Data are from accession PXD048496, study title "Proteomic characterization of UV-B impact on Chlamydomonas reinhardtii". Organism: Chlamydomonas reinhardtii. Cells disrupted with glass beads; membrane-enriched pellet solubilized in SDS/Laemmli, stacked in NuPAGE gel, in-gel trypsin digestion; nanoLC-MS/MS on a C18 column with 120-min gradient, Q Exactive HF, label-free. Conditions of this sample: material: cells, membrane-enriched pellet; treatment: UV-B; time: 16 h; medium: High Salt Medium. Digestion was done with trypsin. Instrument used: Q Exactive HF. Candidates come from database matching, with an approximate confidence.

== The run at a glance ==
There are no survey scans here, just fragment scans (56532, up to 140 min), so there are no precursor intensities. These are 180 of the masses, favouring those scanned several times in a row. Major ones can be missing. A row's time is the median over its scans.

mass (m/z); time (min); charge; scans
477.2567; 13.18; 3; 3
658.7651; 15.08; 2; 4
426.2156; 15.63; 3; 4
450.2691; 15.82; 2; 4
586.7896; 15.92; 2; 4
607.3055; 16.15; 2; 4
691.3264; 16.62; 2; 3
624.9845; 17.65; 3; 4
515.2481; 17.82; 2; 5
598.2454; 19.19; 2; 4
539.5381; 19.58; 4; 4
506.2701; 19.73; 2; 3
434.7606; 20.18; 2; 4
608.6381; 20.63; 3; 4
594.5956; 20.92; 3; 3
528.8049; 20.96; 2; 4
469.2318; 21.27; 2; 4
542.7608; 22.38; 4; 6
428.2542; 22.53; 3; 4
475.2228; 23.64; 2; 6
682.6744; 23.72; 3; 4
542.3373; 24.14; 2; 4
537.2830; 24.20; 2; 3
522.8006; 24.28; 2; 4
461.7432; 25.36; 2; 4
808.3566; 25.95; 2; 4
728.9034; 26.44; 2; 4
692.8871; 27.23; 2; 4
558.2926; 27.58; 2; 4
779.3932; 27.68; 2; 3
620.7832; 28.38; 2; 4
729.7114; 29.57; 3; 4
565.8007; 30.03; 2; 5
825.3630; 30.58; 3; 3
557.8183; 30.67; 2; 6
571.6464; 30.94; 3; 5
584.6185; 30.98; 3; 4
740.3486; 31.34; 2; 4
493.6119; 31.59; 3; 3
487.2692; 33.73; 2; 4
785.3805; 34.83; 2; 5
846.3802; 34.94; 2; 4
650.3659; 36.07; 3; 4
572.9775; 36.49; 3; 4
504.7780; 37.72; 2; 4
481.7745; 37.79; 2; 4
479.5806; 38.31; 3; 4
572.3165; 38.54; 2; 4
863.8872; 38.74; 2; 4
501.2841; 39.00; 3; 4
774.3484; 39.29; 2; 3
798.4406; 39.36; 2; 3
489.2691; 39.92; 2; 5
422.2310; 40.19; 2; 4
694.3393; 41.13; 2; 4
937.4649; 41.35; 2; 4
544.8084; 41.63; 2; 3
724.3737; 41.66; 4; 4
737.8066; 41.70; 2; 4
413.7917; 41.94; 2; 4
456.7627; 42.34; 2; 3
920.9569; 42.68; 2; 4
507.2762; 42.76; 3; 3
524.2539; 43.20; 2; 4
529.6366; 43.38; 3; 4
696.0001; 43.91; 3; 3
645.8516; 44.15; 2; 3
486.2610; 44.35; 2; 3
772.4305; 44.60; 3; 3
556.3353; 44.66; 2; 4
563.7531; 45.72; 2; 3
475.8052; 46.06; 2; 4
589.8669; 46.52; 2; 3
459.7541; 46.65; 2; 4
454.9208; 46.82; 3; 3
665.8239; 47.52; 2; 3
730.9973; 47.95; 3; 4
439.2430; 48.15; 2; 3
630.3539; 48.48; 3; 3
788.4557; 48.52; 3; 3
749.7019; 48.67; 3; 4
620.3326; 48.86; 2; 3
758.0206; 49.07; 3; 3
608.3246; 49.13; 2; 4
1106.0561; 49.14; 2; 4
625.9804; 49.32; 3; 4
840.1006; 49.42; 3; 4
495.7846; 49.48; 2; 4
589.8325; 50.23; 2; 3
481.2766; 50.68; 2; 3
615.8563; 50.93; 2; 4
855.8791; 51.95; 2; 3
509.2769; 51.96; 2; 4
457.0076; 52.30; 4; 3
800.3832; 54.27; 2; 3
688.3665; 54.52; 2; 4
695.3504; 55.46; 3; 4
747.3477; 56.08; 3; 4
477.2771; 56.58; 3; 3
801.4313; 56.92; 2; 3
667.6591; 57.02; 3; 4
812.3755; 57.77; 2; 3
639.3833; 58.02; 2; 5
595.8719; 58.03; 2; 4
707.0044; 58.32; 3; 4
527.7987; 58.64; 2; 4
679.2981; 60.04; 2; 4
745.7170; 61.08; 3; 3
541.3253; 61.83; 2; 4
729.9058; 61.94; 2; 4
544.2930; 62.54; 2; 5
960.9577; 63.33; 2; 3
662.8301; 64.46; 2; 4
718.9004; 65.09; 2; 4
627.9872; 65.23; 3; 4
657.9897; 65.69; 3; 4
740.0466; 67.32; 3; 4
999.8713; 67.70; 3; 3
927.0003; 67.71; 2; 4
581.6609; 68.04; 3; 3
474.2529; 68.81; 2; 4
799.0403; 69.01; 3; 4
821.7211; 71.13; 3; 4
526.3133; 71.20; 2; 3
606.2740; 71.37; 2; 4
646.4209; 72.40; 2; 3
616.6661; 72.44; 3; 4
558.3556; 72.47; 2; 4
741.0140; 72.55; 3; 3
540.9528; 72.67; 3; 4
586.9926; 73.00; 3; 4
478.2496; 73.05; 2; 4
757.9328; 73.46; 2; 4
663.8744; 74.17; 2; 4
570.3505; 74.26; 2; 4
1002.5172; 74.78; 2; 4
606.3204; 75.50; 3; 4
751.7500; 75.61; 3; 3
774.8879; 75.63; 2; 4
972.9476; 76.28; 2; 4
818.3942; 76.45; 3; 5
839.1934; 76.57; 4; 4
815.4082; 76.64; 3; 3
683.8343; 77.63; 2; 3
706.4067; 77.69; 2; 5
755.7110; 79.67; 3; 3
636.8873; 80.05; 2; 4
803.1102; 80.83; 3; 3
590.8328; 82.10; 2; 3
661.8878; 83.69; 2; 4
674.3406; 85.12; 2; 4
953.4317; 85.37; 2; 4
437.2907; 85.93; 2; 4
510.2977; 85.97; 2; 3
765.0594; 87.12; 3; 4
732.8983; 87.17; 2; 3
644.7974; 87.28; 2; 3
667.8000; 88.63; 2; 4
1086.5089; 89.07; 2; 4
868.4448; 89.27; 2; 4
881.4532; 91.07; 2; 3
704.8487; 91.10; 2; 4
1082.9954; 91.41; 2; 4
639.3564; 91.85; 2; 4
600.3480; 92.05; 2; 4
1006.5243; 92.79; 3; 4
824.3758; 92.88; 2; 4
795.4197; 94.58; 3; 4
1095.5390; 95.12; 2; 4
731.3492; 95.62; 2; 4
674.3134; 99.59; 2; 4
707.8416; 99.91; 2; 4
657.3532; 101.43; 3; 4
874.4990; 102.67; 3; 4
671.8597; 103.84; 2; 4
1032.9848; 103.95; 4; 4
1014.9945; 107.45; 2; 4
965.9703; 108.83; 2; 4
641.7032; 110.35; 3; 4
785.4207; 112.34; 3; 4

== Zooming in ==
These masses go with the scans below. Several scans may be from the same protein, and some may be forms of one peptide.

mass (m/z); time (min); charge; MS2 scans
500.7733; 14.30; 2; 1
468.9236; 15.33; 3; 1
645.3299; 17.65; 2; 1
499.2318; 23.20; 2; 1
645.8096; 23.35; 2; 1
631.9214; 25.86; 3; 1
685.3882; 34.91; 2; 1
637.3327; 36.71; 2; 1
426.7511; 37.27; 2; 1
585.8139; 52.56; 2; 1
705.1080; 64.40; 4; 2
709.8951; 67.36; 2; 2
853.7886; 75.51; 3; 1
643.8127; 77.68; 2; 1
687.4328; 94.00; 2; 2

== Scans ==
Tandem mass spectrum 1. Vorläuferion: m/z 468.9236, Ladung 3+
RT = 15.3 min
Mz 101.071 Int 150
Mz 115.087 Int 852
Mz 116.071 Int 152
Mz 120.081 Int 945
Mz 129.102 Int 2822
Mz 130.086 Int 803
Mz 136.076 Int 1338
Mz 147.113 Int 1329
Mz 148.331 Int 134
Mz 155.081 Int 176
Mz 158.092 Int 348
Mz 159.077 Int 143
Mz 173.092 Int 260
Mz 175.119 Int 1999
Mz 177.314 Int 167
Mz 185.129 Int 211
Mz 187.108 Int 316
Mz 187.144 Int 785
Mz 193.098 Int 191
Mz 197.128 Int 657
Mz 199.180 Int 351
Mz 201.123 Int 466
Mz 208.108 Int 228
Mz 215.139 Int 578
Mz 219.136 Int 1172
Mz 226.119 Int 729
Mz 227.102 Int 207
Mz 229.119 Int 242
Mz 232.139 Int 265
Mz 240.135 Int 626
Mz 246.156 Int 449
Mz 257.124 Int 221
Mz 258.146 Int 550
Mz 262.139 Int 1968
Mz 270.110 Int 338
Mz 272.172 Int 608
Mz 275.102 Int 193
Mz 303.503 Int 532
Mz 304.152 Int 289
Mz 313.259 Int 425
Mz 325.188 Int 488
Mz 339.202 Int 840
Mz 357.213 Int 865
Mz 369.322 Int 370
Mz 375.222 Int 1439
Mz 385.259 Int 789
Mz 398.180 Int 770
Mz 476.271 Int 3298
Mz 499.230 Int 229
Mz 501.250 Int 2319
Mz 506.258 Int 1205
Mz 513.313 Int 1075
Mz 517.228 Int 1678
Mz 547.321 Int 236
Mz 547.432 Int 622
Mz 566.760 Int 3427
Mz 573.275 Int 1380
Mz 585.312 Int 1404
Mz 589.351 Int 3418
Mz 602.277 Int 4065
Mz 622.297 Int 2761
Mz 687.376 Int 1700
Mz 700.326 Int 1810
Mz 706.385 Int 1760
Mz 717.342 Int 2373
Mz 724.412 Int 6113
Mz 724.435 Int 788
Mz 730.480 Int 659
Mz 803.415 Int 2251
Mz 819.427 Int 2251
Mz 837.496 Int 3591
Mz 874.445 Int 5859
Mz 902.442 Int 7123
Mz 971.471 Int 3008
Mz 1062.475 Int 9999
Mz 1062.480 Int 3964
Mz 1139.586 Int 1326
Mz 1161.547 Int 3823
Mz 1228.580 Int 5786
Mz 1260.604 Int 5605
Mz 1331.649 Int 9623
Explained peaks:
147.113 y1
262.139 y2
375.222 y3
476.271 y4
589.351 y5
258.146 b2
357.213 b3
717.342 b7
129.102 y1-H2O
130.086 y1-NH3
240.135 b2-H2O
339.202 b3-H2O
Proposed sequence: EKVTSGDVITIDK
Conf.: 90%
Alternative assignments: none in contention

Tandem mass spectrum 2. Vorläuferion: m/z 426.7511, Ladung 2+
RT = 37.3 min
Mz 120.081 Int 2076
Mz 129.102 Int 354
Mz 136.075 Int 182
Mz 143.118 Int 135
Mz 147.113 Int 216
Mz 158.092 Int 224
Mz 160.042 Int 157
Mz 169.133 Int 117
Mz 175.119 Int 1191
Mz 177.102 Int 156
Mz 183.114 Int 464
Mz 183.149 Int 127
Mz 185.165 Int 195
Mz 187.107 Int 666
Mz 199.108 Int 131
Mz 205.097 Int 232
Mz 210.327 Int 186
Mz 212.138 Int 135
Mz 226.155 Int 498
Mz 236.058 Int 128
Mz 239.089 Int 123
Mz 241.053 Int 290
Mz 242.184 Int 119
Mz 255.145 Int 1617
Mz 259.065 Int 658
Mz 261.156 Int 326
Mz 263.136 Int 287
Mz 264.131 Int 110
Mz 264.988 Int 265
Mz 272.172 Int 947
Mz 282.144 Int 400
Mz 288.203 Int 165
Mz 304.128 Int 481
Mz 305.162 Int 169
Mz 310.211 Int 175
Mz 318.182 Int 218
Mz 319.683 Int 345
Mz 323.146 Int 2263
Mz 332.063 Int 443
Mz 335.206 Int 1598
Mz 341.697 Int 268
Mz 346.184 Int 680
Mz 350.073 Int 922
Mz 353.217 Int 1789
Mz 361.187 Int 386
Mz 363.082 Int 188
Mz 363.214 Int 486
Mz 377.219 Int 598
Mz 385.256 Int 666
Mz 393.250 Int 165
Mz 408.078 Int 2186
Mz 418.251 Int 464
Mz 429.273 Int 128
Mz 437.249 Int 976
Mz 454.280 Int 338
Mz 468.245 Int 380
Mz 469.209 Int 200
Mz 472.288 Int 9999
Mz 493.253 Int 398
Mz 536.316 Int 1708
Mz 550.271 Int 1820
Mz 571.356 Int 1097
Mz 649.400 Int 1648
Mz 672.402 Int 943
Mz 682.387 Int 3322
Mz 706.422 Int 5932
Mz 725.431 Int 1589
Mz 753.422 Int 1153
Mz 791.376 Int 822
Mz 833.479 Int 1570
Explained peaks:
175.119 y1
272.172 y2
385.256 y3
753.422 y7
377.219 y7(2+)
468.245 b5
158.092 y1-NH3
255.145 y2-NH3
319.683 y6-H2O(2+)
169.133 a2
Proposed sequence: VPAEALPR
Conf.: 80%
Alternative assignments: VAPEALPR (5%)
The order of two neighbouring residues is in doubt.

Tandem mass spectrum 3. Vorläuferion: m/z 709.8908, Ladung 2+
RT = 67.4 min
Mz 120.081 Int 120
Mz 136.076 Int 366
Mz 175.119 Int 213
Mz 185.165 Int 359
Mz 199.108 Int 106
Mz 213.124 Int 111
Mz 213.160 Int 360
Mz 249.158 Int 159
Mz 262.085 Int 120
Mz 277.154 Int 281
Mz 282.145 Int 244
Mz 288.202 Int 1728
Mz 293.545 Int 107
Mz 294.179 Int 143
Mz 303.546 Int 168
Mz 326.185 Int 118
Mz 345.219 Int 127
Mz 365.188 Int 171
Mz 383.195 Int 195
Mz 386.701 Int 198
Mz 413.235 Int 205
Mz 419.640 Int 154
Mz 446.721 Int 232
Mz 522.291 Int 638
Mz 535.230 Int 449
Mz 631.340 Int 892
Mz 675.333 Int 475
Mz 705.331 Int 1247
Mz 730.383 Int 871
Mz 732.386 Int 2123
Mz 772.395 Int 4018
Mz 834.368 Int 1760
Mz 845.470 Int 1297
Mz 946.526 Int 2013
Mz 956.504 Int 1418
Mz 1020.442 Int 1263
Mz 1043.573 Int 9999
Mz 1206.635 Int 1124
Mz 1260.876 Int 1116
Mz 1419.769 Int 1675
Explained peaks:
175.119 y1
288.202 y2
631.340 y5
732.386 y6
845.470 y7
946.526 y8
1043.573 y9
522.291 y9(2+)
1206.635 y10
213.160 b2
185.165 a2
199.108 internal PT
249.158 internal LY-CO
277.154 internal LY
136.076 immonium Y
Proposed sequence: VLYPTLTDIDIR
Conf.: 85%
Alternative assignments: none in contention

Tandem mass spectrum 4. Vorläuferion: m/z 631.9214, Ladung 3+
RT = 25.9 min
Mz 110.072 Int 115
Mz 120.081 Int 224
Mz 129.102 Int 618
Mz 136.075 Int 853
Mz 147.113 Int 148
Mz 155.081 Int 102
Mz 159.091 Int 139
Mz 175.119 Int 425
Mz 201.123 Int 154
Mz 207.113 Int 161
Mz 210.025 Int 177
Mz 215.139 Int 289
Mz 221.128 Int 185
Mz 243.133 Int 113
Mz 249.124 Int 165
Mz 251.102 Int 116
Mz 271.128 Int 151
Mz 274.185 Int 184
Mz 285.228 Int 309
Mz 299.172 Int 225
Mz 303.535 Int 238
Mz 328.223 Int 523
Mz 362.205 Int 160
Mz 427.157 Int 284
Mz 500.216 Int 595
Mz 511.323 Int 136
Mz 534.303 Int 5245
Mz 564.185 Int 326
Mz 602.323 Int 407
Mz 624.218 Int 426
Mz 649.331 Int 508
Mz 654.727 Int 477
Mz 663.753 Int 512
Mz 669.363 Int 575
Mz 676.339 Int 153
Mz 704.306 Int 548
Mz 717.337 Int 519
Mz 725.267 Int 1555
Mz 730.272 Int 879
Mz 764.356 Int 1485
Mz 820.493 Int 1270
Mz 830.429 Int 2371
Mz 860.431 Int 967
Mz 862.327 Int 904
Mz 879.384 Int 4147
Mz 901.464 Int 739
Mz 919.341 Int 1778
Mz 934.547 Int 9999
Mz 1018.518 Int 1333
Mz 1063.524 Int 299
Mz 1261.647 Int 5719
Explained peaks:
175.119 y1
624.218 y4
725.267 y5
862.327 y6
919.341 y7
663.753 y10(2+)
110.072 immonium H
120.081 immonium F
136.075 immonium Y
Proposed sequence: GLYSFYEDGHTEC[Carbamidomethyl]C[Carbamidomethyl]R
Conf.: 90%
Alternative assignments: none in contention

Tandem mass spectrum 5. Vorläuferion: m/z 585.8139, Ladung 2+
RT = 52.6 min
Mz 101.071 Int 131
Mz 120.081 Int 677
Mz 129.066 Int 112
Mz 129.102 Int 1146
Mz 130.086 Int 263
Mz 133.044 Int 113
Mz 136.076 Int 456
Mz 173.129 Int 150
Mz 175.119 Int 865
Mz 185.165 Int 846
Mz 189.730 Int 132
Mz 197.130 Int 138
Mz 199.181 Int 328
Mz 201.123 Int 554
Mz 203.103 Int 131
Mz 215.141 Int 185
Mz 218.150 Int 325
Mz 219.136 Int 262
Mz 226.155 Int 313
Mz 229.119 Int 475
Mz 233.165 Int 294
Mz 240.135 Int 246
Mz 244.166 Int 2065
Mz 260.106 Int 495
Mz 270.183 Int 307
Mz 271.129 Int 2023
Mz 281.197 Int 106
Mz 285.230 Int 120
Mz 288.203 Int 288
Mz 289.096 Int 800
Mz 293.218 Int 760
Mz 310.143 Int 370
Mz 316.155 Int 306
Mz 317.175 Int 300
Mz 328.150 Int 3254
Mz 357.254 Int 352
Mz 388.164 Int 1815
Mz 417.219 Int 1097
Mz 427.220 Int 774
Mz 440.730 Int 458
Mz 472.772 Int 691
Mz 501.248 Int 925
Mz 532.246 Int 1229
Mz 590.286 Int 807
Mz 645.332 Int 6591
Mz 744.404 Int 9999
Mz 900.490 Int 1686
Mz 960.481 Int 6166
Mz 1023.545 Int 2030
Explained peaks:
244.166 y2
357.254 y3
645.332 y5
744.404 y6
900.490 y8
271.129 b2
328.150 b3
427.220 b4
129.102 y1-H2O
130.086 y1-NH3
226.155 y2-H2O
310.143 b3-H2O
260.106 internal VC[Carbamidomethyl]
270.183 internal LGV
289.096 internal C[Carbamidomethyl]Q
388.164 internal VC[Carbamidomethyl]Q
501.248 internal VC[Carbamidomethyl]QL
101.071 immonium Q
133.044 immonium C(cam)
Proposed sequence: [Formyl]-ELGVVC[Carbamidomethyl]QLPK
Conf.: 85%
Alternative assignments: none in contention

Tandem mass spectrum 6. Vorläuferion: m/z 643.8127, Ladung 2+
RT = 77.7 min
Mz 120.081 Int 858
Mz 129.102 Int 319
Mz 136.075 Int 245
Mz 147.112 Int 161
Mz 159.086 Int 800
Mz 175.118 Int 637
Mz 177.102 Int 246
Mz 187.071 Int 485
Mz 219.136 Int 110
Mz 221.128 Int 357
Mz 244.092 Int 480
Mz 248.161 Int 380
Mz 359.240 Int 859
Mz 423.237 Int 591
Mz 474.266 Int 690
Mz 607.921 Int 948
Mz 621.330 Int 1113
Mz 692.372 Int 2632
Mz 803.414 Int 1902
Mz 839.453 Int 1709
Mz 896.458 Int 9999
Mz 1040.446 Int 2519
Explained peaks:
175.118 y1
359.240 y3
474.266 y4
621.330 y5
692.372 y6
896.458 y8
187.071 b2
244.092 b3
120.081 immonium F
Proposed sequence: DAGFGFAFDAIR
Conf.: 99%
Alternative assignments: none in contention

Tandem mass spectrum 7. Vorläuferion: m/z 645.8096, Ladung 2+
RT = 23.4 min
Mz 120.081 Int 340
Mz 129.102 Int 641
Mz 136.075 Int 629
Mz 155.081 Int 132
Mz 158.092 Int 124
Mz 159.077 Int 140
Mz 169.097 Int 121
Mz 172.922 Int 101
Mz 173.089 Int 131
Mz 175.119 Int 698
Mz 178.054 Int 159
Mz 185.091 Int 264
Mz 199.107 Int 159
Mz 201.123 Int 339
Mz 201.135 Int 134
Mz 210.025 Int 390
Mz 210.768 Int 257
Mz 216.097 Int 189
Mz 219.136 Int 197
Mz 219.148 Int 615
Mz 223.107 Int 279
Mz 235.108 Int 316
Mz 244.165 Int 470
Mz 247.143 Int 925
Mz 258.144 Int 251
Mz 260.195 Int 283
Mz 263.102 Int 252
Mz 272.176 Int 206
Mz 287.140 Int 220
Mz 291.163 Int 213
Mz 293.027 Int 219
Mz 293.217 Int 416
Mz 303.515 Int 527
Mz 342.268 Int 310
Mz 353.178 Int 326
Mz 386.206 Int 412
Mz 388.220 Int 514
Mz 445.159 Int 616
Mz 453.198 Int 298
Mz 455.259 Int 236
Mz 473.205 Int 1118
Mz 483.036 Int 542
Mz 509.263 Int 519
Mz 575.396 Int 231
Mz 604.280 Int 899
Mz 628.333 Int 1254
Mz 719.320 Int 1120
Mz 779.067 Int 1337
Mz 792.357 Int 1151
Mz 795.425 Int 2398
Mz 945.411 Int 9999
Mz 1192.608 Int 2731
Explained peaks:
175.119 y1
272.176 y2
604.280 y6
719.320 y7
945.411 y9
473.205 y9(2+)
247.143 b2
158.092 y1-NH3
219.148 a2
120.081 immonium F
Proposed sequence: VFVPEDGSGMPR
Conf.: 99%
Alternative assignments: none in contention

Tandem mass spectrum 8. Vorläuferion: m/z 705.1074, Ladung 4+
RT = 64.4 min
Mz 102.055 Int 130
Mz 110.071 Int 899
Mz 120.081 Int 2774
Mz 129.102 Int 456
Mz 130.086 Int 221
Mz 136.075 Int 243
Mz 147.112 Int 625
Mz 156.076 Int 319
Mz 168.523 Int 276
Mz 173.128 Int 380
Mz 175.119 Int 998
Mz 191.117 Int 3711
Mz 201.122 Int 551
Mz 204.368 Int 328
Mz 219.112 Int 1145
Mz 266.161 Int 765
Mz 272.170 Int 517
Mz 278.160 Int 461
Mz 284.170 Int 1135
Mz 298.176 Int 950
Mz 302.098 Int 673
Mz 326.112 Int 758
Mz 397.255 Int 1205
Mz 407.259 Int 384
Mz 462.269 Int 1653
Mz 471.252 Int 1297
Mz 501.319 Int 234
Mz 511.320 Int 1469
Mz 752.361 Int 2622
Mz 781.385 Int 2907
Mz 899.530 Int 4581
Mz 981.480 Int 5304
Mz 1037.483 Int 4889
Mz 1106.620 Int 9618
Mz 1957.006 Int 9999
Explained peaks:
147.112 y1
284.170 y2
397.255 y3
1106.620 y10
1957.006 y17
219.112 b2
129.102 y1-H2O
130.086 y1-NH3
266.161 y2-H2O
191.117 a2
302.098 internal DAD
102.055 immonium E
110.071 immonium H
120.081 immonium F
Proposed sequence: AFEDADVIHVEDRVDPVGDLDIIHK
Conf.: 90%
Alternative assignments: none in contention

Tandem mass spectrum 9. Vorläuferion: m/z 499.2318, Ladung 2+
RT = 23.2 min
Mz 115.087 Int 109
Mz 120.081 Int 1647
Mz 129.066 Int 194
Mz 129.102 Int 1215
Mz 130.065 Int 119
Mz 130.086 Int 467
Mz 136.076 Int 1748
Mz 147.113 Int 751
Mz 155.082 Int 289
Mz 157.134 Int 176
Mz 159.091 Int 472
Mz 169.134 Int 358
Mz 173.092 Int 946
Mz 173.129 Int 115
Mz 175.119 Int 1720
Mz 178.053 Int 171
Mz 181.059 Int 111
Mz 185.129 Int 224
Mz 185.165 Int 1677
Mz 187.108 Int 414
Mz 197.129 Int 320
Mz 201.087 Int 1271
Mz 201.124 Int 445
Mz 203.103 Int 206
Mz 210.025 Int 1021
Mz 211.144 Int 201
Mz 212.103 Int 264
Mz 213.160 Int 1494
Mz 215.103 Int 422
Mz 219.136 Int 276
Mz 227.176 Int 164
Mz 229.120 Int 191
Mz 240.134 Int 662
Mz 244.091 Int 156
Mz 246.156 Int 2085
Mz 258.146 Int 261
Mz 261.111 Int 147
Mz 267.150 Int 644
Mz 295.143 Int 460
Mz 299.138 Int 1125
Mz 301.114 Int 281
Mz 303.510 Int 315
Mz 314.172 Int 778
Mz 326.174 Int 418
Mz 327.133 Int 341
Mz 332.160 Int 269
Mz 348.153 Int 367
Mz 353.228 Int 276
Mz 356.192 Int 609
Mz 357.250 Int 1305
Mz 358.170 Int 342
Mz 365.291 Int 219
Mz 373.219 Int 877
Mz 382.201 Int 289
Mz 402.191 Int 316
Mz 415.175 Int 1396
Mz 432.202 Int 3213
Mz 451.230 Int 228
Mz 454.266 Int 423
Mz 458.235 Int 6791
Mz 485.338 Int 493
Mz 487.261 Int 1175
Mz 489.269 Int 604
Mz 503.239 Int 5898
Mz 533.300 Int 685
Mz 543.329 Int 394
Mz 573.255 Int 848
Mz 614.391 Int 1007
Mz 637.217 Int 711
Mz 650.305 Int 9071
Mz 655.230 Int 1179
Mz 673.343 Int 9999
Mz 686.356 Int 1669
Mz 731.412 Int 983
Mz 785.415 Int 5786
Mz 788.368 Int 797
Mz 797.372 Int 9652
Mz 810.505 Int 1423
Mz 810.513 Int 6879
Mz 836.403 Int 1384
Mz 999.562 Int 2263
Explained peaks:
175.119 y1
432.202 y3
503.239 y4
650.305 y5
797.372 y6
201.087 b2
348.153 b3
415.175 y3-NH3
173.092 a2
120.081 immonium F
Proposed sequence: AEFFAPC[Carbamidomethyl]R
Conf.: 95%
Alternative assignments: none in contention

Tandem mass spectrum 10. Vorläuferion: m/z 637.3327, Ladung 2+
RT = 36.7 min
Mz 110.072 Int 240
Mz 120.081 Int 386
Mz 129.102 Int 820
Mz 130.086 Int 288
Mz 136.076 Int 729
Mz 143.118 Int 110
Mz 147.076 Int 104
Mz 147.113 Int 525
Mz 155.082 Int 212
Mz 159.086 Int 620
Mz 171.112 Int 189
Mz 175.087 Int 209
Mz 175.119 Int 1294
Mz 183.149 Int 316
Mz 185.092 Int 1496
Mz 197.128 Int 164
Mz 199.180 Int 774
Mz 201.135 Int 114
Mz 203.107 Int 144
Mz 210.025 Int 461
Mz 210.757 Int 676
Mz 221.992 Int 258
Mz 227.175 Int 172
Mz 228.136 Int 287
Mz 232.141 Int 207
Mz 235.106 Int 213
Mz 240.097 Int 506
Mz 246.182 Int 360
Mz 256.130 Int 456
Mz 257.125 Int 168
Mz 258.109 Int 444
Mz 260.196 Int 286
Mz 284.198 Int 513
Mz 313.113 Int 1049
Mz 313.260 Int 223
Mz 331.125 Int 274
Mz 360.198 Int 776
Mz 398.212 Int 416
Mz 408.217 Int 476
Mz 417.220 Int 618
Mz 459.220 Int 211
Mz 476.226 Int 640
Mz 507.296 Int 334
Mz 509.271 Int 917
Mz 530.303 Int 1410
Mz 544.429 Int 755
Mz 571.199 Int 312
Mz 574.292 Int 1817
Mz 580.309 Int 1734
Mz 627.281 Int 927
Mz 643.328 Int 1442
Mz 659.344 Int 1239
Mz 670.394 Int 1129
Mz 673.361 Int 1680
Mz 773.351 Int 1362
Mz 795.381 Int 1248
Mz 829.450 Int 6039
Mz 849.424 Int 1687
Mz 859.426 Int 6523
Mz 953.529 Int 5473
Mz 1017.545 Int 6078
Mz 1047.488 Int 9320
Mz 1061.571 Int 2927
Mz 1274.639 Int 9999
Explained peaks:
175.119 y1
360.198 y3
574.292 y5
673.361 y6
859.426 y8
1047.488 y10
227.175 b2
284.198 b3
199.180 a2
Proposed sequence: LLGMGEVVDANR
Conf.: 99%
Alternative assignments: none in contention

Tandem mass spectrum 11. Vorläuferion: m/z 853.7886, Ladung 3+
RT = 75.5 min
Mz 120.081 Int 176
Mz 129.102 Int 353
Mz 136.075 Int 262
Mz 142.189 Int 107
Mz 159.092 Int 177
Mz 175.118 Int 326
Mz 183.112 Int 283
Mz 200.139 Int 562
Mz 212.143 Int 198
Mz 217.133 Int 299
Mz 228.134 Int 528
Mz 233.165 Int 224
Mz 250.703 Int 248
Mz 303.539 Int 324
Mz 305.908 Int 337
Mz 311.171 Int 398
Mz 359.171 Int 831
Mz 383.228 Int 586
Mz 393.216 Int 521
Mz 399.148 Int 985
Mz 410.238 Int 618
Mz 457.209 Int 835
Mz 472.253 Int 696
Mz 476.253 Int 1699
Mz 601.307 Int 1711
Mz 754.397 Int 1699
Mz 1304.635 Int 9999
Explained peaks: none made
Proposed sequence: not identified

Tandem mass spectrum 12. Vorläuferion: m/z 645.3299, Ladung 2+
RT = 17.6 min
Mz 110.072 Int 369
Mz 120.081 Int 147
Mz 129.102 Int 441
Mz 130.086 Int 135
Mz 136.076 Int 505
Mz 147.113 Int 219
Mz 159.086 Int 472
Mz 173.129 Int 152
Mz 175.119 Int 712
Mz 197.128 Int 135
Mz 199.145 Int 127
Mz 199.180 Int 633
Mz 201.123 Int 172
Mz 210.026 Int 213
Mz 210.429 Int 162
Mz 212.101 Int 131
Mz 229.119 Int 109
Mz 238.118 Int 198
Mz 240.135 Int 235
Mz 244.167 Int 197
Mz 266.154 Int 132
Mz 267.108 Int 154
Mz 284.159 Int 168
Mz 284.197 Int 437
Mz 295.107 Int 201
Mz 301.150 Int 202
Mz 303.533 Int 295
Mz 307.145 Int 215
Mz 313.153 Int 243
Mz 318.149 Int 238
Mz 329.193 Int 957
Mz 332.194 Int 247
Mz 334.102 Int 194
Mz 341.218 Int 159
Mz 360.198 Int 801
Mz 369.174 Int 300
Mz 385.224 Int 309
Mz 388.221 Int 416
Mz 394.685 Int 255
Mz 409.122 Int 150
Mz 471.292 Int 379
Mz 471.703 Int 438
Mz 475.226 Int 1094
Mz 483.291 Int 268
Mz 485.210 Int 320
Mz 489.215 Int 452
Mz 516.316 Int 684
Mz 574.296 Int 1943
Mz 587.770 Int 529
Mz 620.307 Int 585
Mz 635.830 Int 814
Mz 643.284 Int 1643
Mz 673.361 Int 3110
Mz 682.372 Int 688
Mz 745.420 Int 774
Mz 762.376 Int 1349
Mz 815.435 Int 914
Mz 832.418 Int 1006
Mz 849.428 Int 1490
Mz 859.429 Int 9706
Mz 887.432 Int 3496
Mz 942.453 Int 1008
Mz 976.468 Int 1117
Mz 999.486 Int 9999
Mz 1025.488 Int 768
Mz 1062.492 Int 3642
Against scan 10, the neutral mass is about 15.99 Da heavier. The peaks in common include that scan's b3, y1, y3, y5, y6 and y8.
Explained peaks:
175.119 y1
360.198 y3
475.226 y4
574.296 y5
673.361 y6
859.429 y8
284.197 b3
815.435 b8
999.486 y10-CH4SO
199.180 a2
318.149 internal LGM[Oxidation]
Proposed sequence: LLGM[Oxidation]GEVVDANR
Conf.: 99%
Alternative assignments: none in contention

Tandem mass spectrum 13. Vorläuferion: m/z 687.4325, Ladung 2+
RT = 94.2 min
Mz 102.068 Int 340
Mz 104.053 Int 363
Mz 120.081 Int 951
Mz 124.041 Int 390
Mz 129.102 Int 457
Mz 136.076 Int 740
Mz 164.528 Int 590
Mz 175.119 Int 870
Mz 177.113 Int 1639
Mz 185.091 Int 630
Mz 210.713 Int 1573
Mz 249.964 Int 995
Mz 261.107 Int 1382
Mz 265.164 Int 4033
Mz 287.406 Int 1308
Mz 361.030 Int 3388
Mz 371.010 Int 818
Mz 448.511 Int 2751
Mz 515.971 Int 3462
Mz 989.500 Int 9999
Explained peaks: none made
Proposed sequence: unidentified

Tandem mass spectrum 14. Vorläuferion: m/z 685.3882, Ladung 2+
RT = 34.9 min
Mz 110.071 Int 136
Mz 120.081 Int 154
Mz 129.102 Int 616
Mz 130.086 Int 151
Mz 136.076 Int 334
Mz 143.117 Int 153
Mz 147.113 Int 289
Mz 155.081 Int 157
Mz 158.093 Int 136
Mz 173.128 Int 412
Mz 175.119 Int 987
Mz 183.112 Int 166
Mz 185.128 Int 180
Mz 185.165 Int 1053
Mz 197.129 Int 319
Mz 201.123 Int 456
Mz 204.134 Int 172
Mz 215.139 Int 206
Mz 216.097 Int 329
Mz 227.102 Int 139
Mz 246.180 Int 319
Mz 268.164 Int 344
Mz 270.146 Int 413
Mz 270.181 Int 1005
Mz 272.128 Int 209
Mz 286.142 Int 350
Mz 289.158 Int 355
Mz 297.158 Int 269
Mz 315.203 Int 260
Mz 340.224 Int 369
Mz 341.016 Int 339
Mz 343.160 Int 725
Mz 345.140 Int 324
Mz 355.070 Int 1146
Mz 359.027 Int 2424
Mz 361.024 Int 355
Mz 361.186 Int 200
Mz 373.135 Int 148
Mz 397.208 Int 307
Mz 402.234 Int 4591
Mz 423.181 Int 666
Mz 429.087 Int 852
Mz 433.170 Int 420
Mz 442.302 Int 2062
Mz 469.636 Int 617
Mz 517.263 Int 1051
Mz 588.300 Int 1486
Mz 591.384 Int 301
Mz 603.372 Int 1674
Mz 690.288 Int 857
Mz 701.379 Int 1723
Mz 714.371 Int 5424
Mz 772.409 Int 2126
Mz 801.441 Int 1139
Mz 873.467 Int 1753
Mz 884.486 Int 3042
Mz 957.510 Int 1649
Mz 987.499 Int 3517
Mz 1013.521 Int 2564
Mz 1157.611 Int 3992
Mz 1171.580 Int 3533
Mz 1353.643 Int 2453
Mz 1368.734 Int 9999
Explained peaks:
147.113 y1
204.134 y2
402.234 y4
517.263 y5
588.300 y6
701.379 y7
772.409 y8
873.467 y9
987.499 y10
1157.611 y12
270.181 b3
129.102 y1-H2O
130.086 y1-NH3
185.165 a2
397.208 internal IADP
Proposed sequence: VIGINTAIADPTGK
Conf.: 99%
Alternative assignments: none in contention

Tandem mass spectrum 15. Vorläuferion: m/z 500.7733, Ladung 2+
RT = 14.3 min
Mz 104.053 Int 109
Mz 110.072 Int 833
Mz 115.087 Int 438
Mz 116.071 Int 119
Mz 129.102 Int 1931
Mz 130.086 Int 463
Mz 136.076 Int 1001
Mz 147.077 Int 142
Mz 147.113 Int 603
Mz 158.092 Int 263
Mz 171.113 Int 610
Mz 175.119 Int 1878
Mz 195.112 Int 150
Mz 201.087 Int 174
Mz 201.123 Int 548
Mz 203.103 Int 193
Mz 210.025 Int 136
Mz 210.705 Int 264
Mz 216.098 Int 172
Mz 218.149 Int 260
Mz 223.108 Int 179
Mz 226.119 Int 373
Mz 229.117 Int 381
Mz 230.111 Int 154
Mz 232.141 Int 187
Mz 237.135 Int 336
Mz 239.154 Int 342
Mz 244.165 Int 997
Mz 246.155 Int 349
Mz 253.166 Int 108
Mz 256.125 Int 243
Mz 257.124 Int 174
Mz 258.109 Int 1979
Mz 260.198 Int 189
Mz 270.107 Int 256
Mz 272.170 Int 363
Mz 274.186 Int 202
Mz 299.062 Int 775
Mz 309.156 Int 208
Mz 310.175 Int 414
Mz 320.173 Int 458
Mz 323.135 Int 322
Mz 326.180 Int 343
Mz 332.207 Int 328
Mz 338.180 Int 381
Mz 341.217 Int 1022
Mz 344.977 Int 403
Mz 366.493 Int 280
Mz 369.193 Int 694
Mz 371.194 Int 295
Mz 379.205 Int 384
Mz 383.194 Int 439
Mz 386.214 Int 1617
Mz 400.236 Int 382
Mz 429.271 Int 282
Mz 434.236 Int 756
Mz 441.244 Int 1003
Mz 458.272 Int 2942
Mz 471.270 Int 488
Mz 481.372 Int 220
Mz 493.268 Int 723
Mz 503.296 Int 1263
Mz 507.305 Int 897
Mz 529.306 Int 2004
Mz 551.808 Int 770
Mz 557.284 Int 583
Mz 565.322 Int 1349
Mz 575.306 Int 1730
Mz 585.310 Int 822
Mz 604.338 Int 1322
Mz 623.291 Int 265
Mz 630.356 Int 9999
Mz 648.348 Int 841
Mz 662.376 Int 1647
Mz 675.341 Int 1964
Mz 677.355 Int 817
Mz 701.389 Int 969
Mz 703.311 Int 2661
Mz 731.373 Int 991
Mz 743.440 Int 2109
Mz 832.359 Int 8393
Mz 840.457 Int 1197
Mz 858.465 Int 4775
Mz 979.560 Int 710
Explained peaks:
175.119 y1
274.186 y2
458.272 y4
529.306 y5
630.356 y6
743.440 y7
858.465 y8
258.109 b3
371.194 b4
158.092 y1-NH3
441.244 y4-NH3
840.457 y8-H2O
115.087 a2
230.111 a3
Proposed sequence: AADLTAPSVR
Conf.: 99%
Alternative assignments: none in contention

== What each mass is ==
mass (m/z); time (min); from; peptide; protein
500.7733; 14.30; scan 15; AADLTAPSVR; PDZ domain-containing protein (A0A2K3D3G2)
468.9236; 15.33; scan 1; EKVTSGDVITIDK; RuvB-like helicase (A8II71)
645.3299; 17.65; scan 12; LLGM[Oxidation]GEVVDANR; Transmembrane 9 superfamily member (A8HQ21)
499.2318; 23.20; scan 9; AEFFAPC[Carbamidomethyl]R; Transmembrane 9 superfamily member (A8HQ21)
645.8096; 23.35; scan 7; VFVPEDGSGMPR; ARMET C-terminal domain-containing protein (A0A2K3CZL8)
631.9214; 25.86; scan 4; GLYSFYEDGHTEC[Carbamidomethyl]C[Carbamidomethyl]R; Uncharacterized protein (A8J6A7)
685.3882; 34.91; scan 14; VIGINTAIADPTGK; PDZ domain-containing protein (A0A2K3D3G2)
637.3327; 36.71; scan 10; LLGMGEVVDANR; Transmembrane 9 superfamily member (A8HQ21)
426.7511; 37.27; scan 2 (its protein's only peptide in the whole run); VPAEALPR (uncertain); tca1, if the peptide is right (rests on one peptide)
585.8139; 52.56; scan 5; [Formyl]-ELGVVC[Carbamidomethyl]QLPK; Obg-like ATPase 1 (A8I495)
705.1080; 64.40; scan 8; AFEDADVIHVEDRVDPVGDLDIIHK; Obg-like ATPase 1 (A8I495)
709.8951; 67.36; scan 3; VLYPTLTDIDIR; non-specific serine/threonine protein kinase (A0A2K3CXV1)
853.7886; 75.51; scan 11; unassigned; -
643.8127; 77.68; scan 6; DAGFGFAFDAIR; Flavodoxin-like domain-containing protein (A0A2K3D4W9)
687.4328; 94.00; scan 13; unassigned; -

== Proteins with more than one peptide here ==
- Scans 5 and 8: 2 peptides of Obg-like ATPase 1 (CHLRE_02g104900v5, A8I495). These scans cover residues 125-149 and 281-290 of its 391 residues.
- Scans 9, 10 and 12: 2 peptides of Transmembrane 9 superfamily member (CHLRE_01g024350v5, A8HQ21). These scans cover residues 82-93 and 438-445 of its 605 residues.
- Scans 14 and 15: 2 peptides of PDZ domain-containing protein (CHLRE_12g498500v5, A0A2K3D3G2). These scans cover residues 79-88 and 300-313 of its 462 residues.